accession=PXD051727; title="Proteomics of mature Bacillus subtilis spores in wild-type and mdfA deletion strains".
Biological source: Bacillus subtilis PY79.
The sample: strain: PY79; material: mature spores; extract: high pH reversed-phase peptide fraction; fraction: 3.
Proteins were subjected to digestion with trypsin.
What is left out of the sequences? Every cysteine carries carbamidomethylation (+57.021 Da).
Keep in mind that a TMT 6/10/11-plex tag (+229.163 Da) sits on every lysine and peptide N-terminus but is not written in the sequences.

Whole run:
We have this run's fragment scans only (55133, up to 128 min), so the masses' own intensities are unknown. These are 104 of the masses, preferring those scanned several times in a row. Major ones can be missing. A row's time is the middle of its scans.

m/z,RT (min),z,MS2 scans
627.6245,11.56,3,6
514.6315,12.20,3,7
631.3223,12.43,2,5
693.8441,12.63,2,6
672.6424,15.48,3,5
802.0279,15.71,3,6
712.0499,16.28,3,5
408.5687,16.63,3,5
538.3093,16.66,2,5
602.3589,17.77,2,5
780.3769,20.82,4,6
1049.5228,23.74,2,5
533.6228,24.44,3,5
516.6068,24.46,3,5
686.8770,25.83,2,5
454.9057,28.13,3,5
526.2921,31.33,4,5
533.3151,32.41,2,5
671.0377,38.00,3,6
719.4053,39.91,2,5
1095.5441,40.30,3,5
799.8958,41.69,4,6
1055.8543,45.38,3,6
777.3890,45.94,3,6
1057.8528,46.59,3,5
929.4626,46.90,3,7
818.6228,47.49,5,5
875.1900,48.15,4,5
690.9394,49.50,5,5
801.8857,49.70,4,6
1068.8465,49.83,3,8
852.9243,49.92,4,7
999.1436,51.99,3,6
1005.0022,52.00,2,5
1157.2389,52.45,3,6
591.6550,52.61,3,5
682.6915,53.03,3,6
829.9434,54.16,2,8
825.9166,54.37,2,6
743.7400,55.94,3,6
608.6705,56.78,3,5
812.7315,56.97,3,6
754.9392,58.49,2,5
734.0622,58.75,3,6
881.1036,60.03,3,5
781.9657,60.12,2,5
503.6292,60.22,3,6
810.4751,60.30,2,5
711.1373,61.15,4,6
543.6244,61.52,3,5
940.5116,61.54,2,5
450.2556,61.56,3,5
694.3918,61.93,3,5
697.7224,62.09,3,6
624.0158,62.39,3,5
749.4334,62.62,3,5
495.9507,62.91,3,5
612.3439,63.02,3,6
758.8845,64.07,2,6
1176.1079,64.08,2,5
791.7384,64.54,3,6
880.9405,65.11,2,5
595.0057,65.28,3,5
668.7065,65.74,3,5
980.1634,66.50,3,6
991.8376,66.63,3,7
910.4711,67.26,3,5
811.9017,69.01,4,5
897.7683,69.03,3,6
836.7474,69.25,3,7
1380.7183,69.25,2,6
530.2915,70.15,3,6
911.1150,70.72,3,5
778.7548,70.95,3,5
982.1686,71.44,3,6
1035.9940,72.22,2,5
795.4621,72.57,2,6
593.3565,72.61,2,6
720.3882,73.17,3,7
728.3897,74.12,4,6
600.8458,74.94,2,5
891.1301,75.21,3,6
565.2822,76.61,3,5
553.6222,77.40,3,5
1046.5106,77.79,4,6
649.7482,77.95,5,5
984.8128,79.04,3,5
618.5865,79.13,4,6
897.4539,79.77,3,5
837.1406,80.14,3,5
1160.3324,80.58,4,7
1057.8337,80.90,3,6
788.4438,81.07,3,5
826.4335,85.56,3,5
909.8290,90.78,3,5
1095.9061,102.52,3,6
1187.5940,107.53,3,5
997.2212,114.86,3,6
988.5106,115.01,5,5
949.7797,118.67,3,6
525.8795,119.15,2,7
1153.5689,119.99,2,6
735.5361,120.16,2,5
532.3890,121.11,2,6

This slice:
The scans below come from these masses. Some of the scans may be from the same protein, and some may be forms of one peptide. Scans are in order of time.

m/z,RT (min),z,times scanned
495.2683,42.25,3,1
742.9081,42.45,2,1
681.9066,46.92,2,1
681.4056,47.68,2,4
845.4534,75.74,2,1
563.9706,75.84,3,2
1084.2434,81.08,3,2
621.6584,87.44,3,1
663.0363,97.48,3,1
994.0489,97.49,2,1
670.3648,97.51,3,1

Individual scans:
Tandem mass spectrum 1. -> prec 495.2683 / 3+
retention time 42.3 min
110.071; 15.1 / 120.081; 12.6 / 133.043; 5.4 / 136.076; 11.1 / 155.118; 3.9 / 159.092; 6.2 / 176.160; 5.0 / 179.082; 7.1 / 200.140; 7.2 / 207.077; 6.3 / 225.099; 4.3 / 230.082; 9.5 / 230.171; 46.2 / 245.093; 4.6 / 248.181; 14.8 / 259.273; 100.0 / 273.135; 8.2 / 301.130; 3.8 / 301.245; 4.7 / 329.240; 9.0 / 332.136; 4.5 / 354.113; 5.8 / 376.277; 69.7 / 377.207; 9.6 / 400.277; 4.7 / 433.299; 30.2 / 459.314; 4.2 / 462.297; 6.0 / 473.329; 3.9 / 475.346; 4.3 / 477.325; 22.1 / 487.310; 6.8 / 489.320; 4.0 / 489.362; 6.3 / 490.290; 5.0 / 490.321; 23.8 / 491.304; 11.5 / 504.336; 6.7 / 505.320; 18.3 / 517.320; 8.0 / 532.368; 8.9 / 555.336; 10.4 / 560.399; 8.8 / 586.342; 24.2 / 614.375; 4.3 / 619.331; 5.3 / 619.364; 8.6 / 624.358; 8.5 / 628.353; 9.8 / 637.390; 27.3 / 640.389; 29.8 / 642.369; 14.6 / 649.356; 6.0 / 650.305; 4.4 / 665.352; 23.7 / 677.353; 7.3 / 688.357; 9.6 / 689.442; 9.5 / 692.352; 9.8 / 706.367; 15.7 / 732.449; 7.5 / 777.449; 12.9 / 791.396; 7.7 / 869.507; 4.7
First choice: M[Oxidation]IESICEK - high
Interpreted peaks:
- y1, 376.277
- y2, 505.320
- y3, 665.352
- b1, 377.207
- b2, 490.290
- b3, 619.331
- b4, 706.367
- y2-H2O, 487.310
- b3-CH4SO, 555.336
- b4-CH4SO, 642.369
- b4-H2O, 688.357
- a2, 462.297
- C(cam) immonium, 133.043
- tag ion, 230.171

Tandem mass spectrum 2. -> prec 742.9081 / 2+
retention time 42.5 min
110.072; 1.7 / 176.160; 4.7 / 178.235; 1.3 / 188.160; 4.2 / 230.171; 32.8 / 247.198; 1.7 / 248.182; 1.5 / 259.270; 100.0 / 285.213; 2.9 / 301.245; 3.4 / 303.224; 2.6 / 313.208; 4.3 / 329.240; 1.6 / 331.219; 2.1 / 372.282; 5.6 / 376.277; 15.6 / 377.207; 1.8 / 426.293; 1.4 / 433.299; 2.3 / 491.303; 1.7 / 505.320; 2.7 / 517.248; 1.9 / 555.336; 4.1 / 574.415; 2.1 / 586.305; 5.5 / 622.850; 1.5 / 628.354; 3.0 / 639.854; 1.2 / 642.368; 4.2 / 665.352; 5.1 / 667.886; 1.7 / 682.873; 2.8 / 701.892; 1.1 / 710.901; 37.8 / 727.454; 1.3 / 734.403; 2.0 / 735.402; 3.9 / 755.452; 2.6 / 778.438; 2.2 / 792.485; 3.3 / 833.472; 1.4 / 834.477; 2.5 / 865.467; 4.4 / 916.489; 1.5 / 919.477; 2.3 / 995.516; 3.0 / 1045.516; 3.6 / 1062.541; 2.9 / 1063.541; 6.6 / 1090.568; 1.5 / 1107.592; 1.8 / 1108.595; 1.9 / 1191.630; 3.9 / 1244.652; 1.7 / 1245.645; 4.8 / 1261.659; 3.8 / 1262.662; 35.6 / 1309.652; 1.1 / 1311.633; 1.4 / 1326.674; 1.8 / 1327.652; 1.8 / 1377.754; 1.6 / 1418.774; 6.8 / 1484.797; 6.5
First choice: M[Oxidation]IESICEK selected as M+1 - fairly high
Interpreted peaks:
- y1, 376.277
- y2, 505.320
- y3, 665.352
- y4, 778.438
- y5, 865.467
- y7, 1107.592
- b1, 377.207
- y7-NH3, 1090.568
- b2-CH4SO, 426.293
- b3-CH4SO, 555.336
- b4-CH4SO, 642.368
- b5-CH4SO, 755.452
- tag ion, 230.171
- y7+i, 1108.595

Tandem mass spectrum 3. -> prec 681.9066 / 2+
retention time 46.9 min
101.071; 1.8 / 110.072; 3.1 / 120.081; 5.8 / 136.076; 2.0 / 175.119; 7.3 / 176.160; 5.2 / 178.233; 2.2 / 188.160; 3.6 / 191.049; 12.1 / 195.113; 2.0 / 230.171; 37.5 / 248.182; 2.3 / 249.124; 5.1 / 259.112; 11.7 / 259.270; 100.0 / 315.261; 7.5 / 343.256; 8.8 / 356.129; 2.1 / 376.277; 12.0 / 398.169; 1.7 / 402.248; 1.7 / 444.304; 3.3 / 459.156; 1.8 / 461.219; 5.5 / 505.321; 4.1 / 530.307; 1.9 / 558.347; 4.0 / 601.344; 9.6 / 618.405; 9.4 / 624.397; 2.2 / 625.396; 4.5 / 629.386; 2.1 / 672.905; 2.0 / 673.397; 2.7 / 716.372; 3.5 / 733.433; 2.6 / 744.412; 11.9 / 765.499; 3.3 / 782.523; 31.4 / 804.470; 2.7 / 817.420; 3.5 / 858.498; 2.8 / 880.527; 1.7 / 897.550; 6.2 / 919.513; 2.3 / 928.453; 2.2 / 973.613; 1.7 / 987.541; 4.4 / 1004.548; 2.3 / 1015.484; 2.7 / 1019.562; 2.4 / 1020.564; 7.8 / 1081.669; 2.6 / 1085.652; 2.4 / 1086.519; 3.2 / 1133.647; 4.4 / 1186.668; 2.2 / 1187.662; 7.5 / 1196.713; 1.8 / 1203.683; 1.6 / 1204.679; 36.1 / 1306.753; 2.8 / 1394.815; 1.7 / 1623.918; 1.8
First choice: LTNADLEK selected as M+1 - high
Interpreted peaks:
- y1, 376.277
- y2, 505.321
- y3, 618.405
- y4, 733.433
- y5, 804.470
- y7, 1019.562
- b1, 343.256
- b2, 444.304
- b3, 558.347
- b4, 629.386
- b5, 744.412
- a1, 315.261
- tag ion, 230.171
- y7+i, 1020.564

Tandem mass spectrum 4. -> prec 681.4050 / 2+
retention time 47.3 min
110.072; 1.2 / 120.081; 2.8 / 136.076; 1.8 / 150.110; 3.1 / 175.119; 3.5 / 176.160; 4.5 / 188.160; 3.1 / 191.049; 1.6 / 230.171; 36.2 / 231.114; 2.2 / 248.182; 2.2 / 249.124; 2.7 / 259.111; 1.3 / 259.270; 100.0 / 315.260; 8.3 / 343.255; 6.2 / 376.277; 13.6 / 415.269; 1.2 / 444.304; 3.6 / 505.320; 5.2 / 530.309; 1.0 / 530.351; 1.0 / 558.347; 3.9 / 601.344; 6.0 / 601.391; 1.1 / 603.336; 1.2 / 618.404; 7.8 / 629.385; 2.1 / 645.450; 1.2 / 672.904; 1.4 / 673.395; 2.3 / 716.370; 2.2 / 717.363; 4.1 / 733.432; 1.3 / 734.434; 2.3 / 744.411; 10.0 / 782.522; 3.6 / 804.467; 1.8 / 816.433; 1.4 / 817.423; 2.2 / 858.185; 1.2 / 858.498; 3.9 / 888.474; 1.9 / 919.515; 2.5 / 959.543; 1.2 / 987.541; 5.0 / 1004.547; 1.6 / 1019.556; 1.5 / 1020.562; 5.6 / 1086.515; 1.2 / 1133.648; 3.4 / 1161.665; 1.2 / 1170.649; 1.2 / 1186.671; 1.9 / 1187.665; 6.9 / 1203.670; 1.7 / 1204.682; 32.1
First choice: LTNADLEK - high
Interpreted peaks:
- y1, 376.277
- y2, 505.320
- y3, 618.404
- y4, 733.432
- y5, 804.467
- y7, 1019.556
- b1, 343.255
- b2, 444.304
- b3, 558.347
- b4, 629.385
- b5, 744.411
- a1, 315.260
- a3, 530.351
- a4, 601.391
- tag ion, 230.171

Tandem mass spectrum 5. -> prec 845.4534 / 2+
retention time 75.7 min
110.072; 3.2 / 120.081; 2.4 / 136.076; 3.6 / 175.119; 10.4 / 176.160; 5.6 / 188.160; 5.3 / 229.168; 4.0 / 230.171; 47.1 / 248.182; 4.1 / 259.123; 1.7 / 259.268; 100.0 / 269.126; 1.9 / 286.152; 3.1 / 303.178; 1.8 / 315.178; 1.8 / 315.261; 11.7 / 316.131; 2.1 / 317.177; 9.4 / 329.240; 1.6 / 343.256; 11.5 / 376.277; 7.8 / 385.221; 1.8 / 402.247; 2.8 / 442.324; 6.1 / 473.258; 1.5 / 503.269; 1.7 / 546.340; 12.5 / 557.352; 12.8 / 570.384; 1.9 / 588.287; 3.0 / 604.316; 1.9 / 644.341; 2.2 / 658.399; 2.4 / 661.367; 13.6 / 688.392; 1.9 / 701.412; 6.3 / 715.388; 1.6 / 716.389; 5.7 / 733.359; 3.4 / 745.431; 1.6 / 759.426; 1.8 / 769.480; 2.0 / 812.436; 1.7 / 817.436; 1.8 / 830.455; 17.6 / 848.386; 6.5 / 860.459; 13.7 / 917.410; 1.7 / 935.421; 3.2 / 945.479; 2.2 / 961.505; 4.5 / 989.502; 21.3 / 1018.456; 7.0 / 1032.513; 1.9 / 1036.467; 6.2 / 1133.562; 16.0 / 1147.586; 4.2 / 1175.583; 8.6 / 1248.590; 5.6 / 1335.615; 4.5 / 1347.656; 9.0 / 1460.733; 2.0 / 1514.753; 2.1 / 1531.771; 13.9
First choice: IVDTSDEWIVQR - high
Interpreted peaks:
- y1, 175.119
- y2, 303.178
- y3, 402.247
- y5, 701.412
- y6, 830.455
- y7, 945.479
- y8, 1032.513
- y9, 1133.562
- y10, 1248.590
- y11, 1347.656
- b1, 343.256
- b2, 442.324
- b3, 557.352
- b4, 658.399
- b5, 745.431
- b6, 860.459
- b7, 989.502
- b8, 1175.583
- y2-NH3, 286.152
- y3-NH3, 385.221
- a1, 315.261
- a7, 961.505
- a8, 1147.586
- tag ion, 230.171

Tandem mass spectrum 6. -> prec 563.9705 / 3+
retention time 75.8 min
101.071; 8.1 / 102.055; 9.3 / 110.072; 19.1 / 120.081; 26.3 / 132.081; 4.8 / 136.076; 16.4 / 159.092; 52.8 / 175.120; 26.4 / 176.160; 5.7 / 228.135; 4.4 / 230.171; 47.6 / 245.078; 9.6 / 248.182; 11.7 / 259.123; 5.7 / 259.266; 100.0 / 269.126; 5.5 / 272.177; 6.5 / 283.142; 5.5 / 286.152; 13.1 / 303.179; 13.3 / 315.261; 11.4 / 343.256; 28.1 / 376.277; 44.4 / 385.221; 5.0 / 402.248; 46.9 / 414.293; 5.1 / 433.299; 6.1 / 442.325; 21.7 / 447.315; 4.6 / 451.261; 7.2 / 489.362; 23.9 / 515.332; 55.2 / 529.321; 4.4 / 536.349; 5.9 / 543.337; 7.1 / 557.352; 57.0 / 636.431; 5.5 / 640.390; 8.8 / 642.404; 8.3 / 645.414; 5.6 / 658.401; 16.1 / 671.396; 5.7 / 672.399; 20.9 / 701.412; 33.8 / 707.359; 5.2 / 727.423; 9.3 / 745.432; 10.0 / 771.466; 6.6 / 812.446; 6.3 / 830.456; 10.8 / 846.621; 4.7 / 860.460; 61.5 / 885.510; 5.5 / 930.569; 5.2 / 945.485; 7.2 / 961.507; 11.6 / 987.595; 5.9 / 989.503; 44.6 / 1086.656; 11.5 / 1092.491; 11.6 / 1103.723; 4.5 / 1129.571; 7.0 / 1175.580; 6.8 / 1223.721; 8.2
The same neutral mass as scan 5, in a different charge state and at about the same time. The peaks in common include that scan's b7, b8, y1, y2, y3, y5, y6 and y7.
First choice: IVDTSDEWIVQR - high
Interpreted peaks:
- y1, 175.120
- y2, 303.179
- y3, 402.248
- y4, 515.332
- y5, 701.412
- y6, 830.456
- y7, 945.485
- b1, 343.256
- b2, 442.325
- b3, 557.352
- b4, 658.401
- b5, 745.432
- b6, 860.460
- b7, 989.503
- b8, 1175.580
- y2-NH3, 286.152
- y3-NH3, 385.221
- y6-H2O, 812.446
- b4-H2O, 640.390
- b5-H2O, 727.423
- a1, 315.261
- a7, 961.507
- int. VQ, 228.135
- int. DE, 245.078
- Q immonium, 101.071
- E immonium, 102.055
- W immonium, 159.092
- tag ion, 230.171

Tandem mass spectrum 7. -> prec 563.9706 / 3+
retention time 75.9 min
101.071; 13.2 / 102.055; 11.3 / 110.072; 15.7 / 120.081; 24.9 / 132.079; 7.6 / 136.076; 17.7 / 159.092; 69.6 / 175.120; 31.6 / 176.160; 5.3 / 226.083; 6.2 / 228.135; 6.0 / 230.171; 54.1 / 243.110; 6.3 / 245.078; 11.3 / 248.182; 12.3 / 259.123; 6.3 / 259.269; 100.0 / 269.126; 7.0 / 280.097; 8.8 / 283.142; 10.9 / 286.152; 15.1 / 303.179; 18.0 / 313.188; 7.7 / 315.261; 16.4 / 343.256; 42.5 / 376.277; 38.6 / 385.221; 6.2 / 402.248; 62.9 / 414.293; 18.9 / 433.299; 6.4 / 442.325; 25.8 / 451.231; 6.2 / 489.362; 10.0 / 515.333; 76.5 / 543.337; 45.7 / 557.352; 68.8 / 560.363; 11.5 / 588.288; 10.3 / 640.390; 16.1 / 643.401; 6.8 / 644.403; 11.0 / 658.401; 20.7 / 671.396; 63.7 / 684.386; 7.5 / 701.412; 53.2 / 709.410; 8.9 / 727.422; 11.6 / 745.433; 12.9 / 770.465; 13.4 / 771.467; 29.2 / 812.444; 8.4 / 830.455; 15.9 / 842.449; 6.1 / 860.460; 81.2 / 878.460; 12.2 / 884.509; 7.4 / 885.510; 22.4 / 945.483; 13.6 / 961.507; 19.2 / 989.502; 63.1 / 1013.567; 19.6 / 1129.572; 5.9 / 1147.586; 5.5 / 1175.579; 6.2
The same precursor as scan 6 and at about the same time. The peaks in common include that scan's b8, y1, y2, y3, y4, y5, y6 and y7.
First choice: IVDTSDEWIVQR - high
Interpreted peaks:
- y1, 175.120
- y2, 303.179
- y3, 402.248
- y4, 515.333
- y5, 701.412
- y6, 830.455
- y7, 945.483
- b1, 343.256
- b2, 442.325
- b3, 557.352
- b4, 658.401
- b5, 745.433
- b6, 860.460
- b7, 989.502
- b8, 1175.579
- y2-NH3, 286.152
- y3-NH3, 385.221
- y5-NH3, 684.386
- y6-H2O, 812.444
- b4-H2O, 640.390
- b5-H2O, 727.422
- b6-H2O, 842.449
- a1, 315.261
- a7, 961.507
- a8, 1147.586
- int. VQ, 228.135
- int. DE, 245.078
- Q immonium, 101.071
- E immonium, 102.055
- W immonium, 159.092
- tag ion, 230.171

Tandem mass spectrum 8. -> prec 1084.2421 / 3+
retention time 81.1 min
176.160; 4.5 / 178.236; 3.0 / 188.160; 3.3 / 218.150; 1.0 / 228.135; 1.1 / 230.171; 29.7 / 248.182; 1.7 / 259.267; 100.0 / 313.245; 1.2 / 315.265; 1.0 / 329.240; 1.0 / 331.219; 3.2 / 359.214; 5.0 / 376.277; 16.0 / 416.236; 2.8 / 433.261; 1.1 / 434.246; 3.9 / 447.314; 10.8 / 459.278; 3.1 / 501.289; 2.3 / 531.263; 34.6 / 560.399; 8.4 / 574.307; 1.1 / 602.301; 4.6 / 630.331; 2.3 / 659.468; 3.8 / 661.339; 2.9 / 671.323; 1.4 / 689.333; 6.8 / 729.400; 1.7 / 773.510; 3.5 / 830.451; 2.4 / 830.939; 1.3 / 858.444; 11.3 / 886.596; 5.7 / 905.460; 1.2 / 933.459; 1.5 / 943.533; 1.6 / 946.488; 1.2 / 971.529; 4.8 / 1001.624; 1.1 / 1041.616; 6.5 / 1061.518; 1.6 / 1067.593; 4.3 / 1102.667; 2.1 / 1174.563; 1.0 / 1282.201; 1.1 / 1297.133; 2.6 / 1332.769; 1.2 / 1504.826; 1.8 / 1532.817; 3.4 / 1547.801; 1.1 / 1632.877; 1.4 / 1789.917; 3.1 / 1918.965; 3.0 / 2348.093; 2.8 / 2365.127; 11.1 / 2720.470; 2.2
First choice: EGN[Deamidated]ASPFQNKQEETETDLNVLAK - high
Interpreted peaks:
- y1, 376.277
- y2, 447.314
- y3, 560.399
- y4, 659.468
- y5, 773.510
- y6, 886.596
- y7, 1001.624
- y8, 1102.667
- y10, 1332.769
- y20, 2720.470
- b1, 359.214
- b2, 416.236
- b3, 531.263
- b4, 602.301
- b5, 689.333
- b7, 933.459
- b8, 1061.518
- b10, 1532.817
- b11²⁺, 830.939
- b12, 1789.917
- b13, 1918.965
- b17, 2365.127
- b5-H2O, 671.323
- b17-NH3, 2348.093
- b17-NH3²⁺, 1174.563
- a1, 331.219
- a4, 574.307
- a5, 661.339
- a7, 905.460
- a10, 1504.826
- int. LN, 228.135
- tag ion, 230.171

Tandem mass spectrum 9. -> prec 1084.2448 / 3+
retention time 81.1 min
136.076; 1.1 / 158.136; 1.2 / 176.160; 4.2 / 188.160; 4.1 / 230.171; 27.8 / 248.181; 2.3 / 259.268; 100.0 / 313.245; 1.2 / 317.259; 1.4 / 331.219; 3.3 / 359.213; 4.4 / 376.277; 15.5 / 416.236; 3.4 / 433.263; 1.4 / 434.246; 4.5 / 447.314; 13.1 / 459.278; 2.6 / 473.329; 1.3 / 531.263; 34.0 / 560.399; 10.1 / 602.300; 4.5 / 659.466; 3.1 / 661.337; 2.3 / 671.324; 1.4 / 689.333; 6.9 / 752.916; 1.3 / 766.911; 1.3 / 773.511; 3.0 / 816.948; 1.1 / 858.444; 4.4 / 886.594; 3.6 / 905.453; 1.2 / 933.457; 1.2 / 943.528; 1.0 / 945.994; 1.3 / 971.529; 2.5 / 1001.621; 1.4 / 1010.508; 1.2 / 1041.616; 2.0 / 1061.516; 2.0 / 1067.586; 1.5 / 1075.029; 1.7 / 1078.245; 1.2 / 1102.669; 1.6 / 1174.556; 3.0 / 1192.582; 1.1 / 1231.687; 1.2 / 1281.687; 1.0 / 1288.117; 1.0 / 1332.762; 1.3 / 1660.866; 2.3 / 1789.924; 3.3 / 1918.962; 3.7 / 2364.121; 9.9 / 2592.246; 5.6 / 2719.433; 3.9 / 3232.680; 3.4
The same precursor as scan 8 and at about the same time. Recurring here: scan 8's y2, y3, y4, y5, y6, y7, y8 and y10.
First choice: EGN[Deamidated]ASPFQNKQEETETDLNVLAK - high
Interpreted peaks:
- y1, 376.277
- y2, 447.314
- y3, 560.399
- y4, 659.466
- y5, 773.511
- y6, 886.594
- y7, 1001.621
- y8, 1102.669
- y10, 1332.762
- y18²⁺, 1281.687
- b1, 359.213
- b2, 416.236
- b3, 531.263
- b4, 602.300
- b5, 689.333
- b7, 933.457
- b8, 1061.516
- b10²⁺, 766.911
- b11, 1660.866
- b12, 1789.924
- b13, 1918.962
- b14²⁺, 1010.508
- b15²⁺, 1075.029
- b19, 2592.246
- b5-H2O, 671.324
- b17-NH3²⁺, 1174.556
- b19-NH3²⁺, 1288.117
- a1, 331.219
- a5, 661.337
- a7, 905.453
- precursor-H2O³⁺, 1078.245
- tag ion, 230.171

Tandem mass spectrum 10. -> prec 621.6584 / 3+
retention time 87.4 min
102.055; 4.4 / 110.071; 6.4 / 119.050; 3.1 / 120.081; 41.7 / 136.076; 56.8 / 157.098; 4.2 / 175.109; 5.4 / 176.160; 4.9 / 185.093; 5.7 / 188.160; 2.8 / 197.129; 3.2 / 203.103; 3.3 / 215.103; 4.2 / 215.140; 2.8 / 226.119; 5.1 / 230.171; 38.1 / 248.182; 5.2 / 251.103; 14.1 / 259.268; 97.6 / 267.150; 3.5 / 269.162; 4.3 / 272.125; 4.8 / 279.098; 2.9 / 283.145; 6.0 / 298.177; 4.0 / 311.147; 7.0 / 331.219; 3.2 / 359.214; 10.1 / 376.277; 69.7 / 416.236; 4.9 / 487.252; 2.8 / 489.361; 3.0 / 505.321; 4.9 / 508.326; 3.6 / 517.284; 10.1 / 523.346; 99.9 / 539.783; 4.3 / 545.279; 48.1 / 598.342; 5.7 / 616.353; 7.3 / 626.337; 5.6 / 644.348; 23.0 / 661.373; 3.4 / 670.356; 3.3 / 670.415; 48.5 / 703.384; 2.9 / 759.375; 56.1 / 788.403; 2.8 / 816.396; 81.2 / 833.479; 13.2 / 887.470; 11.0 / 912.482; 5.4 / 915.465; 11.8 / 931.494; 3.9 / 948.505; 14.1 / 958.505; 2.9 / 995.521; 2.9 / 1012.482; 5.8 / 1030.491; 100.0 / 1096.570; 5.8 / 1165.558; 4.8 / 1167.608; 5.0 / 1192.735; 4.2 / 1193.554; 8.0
First choice: EGEVN[Deamidated]GVDYFFK - high
Interpreted peaks:
- y1, 376.277
- y2, 523.346
- y3, 670.415
- y4, 833.479
- y5, 948.505
- b1, 359.214
- b2, 416.236
- b3, 545.279
- b4, 644.348
- b5, 759.375
- b6, 816.396
- b7, 915.465
- b8, 1030.491
- b9, 1193.554
- b4-H2O, 626.337
- b8-H2O, 1012.482
- a1, 331.219
- a3, 517.284
- a4, 616.353
- a6, 788.403
- a7, 887.470
- a9, 1165.558
- int. GV, 157.098
- int. VN[Deamidated], 215.103
- int. DY-CO, 251.103
- int. VN[Deamidated]G, 272.125
- int. DY, 279.098
- E immonium, 102.055
- F immonium, 120.081
- Y immonium, 136.076
- tag ion, 230.171

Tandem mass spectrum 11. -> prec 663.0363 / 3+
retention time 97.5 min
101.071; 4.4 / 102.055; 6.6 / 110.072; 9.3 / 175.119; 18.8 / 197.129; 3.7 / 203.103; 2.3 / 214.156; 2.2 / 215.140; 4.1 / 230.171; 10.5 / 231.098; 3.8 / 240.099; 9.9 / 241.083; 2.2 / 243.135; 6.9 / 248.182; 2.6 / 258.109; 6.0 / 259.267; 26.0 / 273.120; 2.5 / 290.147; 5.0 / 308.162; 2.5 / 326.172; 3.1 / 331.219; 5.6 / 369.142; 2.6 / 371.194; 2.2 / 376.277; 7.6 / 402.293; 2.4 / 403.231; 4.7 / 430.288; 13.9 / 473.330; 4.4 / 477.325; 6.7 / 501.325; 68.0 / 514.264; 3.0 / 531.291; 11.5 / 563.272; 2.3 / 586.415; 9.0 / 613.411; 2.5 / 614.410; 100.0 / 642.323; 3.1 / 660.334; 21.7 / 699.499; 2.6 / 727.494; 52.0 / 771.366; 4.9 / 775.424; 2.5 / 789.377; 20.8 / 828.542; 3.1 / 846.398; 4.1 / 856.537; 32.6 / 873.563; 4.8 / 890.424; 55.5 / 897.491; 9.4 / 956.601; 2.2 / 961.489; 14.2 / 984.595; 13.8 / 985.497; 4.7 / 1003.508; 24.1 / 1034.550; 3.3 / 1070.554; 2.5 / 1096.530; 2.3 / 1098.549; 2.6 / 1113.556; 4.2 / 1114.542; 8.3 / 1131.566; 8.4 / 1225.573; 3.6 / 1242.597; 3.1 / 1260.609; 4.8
First choice: TVAILEQLTEEQLDR - high
Interpreted peaks:
- y1, 175.119
- y2, 290.147
- y3, 403.231
- y4, 531.291
- y5, 660.334
- y6, 789.377
- y7, 890.424
- y8, 1003.508
- y9, 1131.566
- y10, 1260.609
- b1, 331.219
- b2, 430.288
- b3, 501.325
- b4, 614.410
- b5, 727.494
- b6, 856.537
- b7, 984.595
- y2-NH3, 273.120
- y4-NH3, 514.264
- y5-H2O, 642.323
- y6-H2O, 771.366
- y8-H2O, 985.497
- y9-H2O, 1113.556
- y9-NH3, 1114.542
- y10-H2O, 1242.597
- a2, 402.293
- a3, 473.330
- a4, 586.415
- a5, 699.499
- a6, 828.542
- a7, 956.601
- int. LT-H2O, 197.129
- int. TE-CO, 203.103
- int. LT, 215.140
- int. TE, 231.098
- int. EQ-H2O, 240.099
- int. LE, 243.135
- int. EQ, 258.109
- int. LEQ, 371.194
- Q immonium, 101.071
- E immonium, 102.055
- tag ion, 230.171

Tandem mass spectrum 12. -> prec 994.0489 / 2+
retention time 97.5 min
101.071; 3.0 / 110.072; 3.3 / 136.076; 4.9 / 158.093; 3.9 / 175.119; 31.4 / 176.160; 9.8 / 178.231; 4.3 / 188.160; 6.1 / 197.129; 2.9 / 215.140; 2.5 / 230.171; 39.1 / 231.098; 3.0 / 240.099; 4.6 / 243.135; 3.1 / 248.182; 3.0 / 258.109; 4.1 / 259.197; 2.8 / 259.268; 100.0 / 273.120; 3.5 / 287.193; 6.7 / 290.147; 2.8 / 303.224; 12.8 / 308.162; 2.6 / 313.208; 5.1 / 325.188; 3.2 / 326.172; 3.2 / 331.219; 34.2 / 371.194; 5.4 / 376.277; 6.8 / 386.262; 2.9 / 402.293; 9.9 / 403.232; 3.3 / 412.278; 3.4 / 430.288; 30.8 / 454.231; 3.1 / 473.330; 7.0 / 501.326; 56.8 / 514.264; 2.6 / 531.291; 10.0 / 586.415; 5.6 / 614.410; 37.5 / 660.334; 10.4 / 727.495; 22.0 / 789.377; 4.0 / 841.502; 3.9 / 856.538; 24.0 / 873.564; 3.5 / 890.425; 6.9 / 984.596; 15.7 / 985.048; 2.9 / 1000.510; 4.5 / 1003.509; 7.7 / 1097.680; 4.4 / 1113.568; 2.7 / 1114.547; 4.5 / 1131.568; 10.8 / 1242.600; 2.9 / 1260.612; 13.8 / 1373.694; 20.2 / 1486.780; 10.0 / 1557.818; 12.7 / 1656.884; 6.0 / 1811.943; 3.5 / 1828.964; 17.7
The same neutral mass as scan 11, at another charge and at about the same time. Recurring here: scan 11's y3, y4, y5, y6, y7, y8, y9 and y10.
First choice: TVAILEQLTEEQLDR - high
Interpreted peaks:
- y1, 175.119
- y2, 290.147
- y3, 403.232
- y4, 531.291
- y5, 660.334
- y6, 789.377
- y7, 890.425
- y8, 1003.509
- y9, 1131.568
- y10, 1260.612
- y11, 1373.694
- y12, 1486.780
- y13, 1557.818
- y14, 1656.884
- b1, 331.219
- b2, 430.288
- b3, 501.326
- b4, 614.410
- b5, 727.495
- b6, 856.538
- b7, 984.596
- b8, 1097.680
- y1-NH3, 158.093
- y2-NH3, 273.120
- y4-NH3, 514.264
- y9-NH3, 1114.547
- y10-H2O, 1242.600
- b2-H2O, 412.278
- a1, 303.224
- a2, 402.293
- a3, 473.330
- a4, 586.415
- precursor-H2O²⁺, 985.048
- int. LT-H2O, 197.129
- int. LT, 215.140
- int. TE, 231.098
- int. EQ-H2O, 240.099
- int. LE, 243.135
- int. EQ, 258.109
- int. LEQ, 371.194
- Q immonium, 101.071
- tag ion, 230.171

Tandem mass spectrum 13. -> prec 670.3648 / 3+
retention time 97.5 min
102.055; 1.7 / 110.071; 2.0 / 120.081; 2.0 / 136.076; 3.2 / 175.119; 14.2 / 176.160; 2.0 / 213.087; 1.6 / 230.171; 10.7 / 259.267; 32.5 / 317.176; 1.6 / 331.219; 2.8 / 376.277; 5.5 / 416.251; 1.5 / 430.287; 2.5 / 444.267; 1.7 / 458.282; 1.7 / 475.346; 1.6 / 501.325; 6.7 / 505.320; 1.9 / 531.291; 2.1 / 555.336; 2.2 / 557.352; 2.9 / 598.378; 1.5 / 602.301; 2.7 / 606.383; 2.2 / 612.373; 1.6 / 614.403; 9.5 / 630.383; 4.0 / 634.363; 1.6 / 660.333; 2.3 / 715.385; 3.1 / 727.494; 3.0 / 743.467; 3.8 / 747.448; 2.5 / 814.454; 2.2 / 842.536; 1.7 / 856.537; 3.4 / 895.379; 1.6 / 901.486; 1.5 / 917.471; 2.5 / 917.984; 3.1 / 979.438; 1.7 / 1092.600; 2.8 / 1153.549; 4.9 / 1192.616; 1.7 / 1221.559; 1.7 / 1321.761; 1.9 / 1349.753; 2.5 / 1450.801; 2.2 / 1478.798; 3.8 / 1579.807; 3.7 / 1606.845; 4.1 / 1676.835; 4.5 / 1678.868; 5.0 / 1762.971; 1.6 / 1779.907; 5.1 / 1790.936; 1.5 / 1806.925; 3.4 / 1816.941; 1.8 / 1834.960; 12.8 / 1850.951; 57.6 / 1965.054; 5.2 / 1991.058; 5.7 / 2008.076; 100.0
First choice: unidentified

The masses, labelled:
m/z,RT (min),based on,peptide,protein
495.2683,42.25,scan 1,M[Oxidation]IESICEK,fabHB
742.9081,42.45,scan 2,M[Oxidation]IESICEK selected as M+1,fabHB
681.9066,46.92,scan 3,LTNADLEK selected as M+1,fabHB
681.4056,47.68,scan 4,LTNADLEK,fabHB
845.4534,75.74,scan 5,IVDTSDEWIVQR,fabHB
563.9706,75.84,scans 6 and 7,IVDTSDEWIVQR,fabHB
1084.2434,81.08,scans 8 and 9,EGN[Deamidated]ASPFQNKQEETETDLNVLAK,yjoA
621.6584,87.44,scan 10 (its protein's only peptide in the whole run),EGEVN[Deamidated]GVDYFFK,gmk (rests on one peptide)
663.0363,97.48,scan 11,TVAILEQLTEEQLDR,yjoA
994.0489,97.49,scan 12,TVAILEQLTEEQLDR,yjoA
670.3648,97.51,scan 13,not assigned,-

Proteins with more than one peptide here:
- Scans 1, 2, 3, 4, 5, 6 and 7: 3 peptides of Beta-ketoacyl-[acyl-carrier-protein] synthase III 2 (fabHB, O07600). These scans cover residues 18-37 and 256-263 of its 325 residues.
- Scans 8, 9, 11 and 12: 2 peptides of Uncharacterized protein YjoA (yjoA, O34334). These scans cover residues 61-83 and 89-103 of its 154 residues.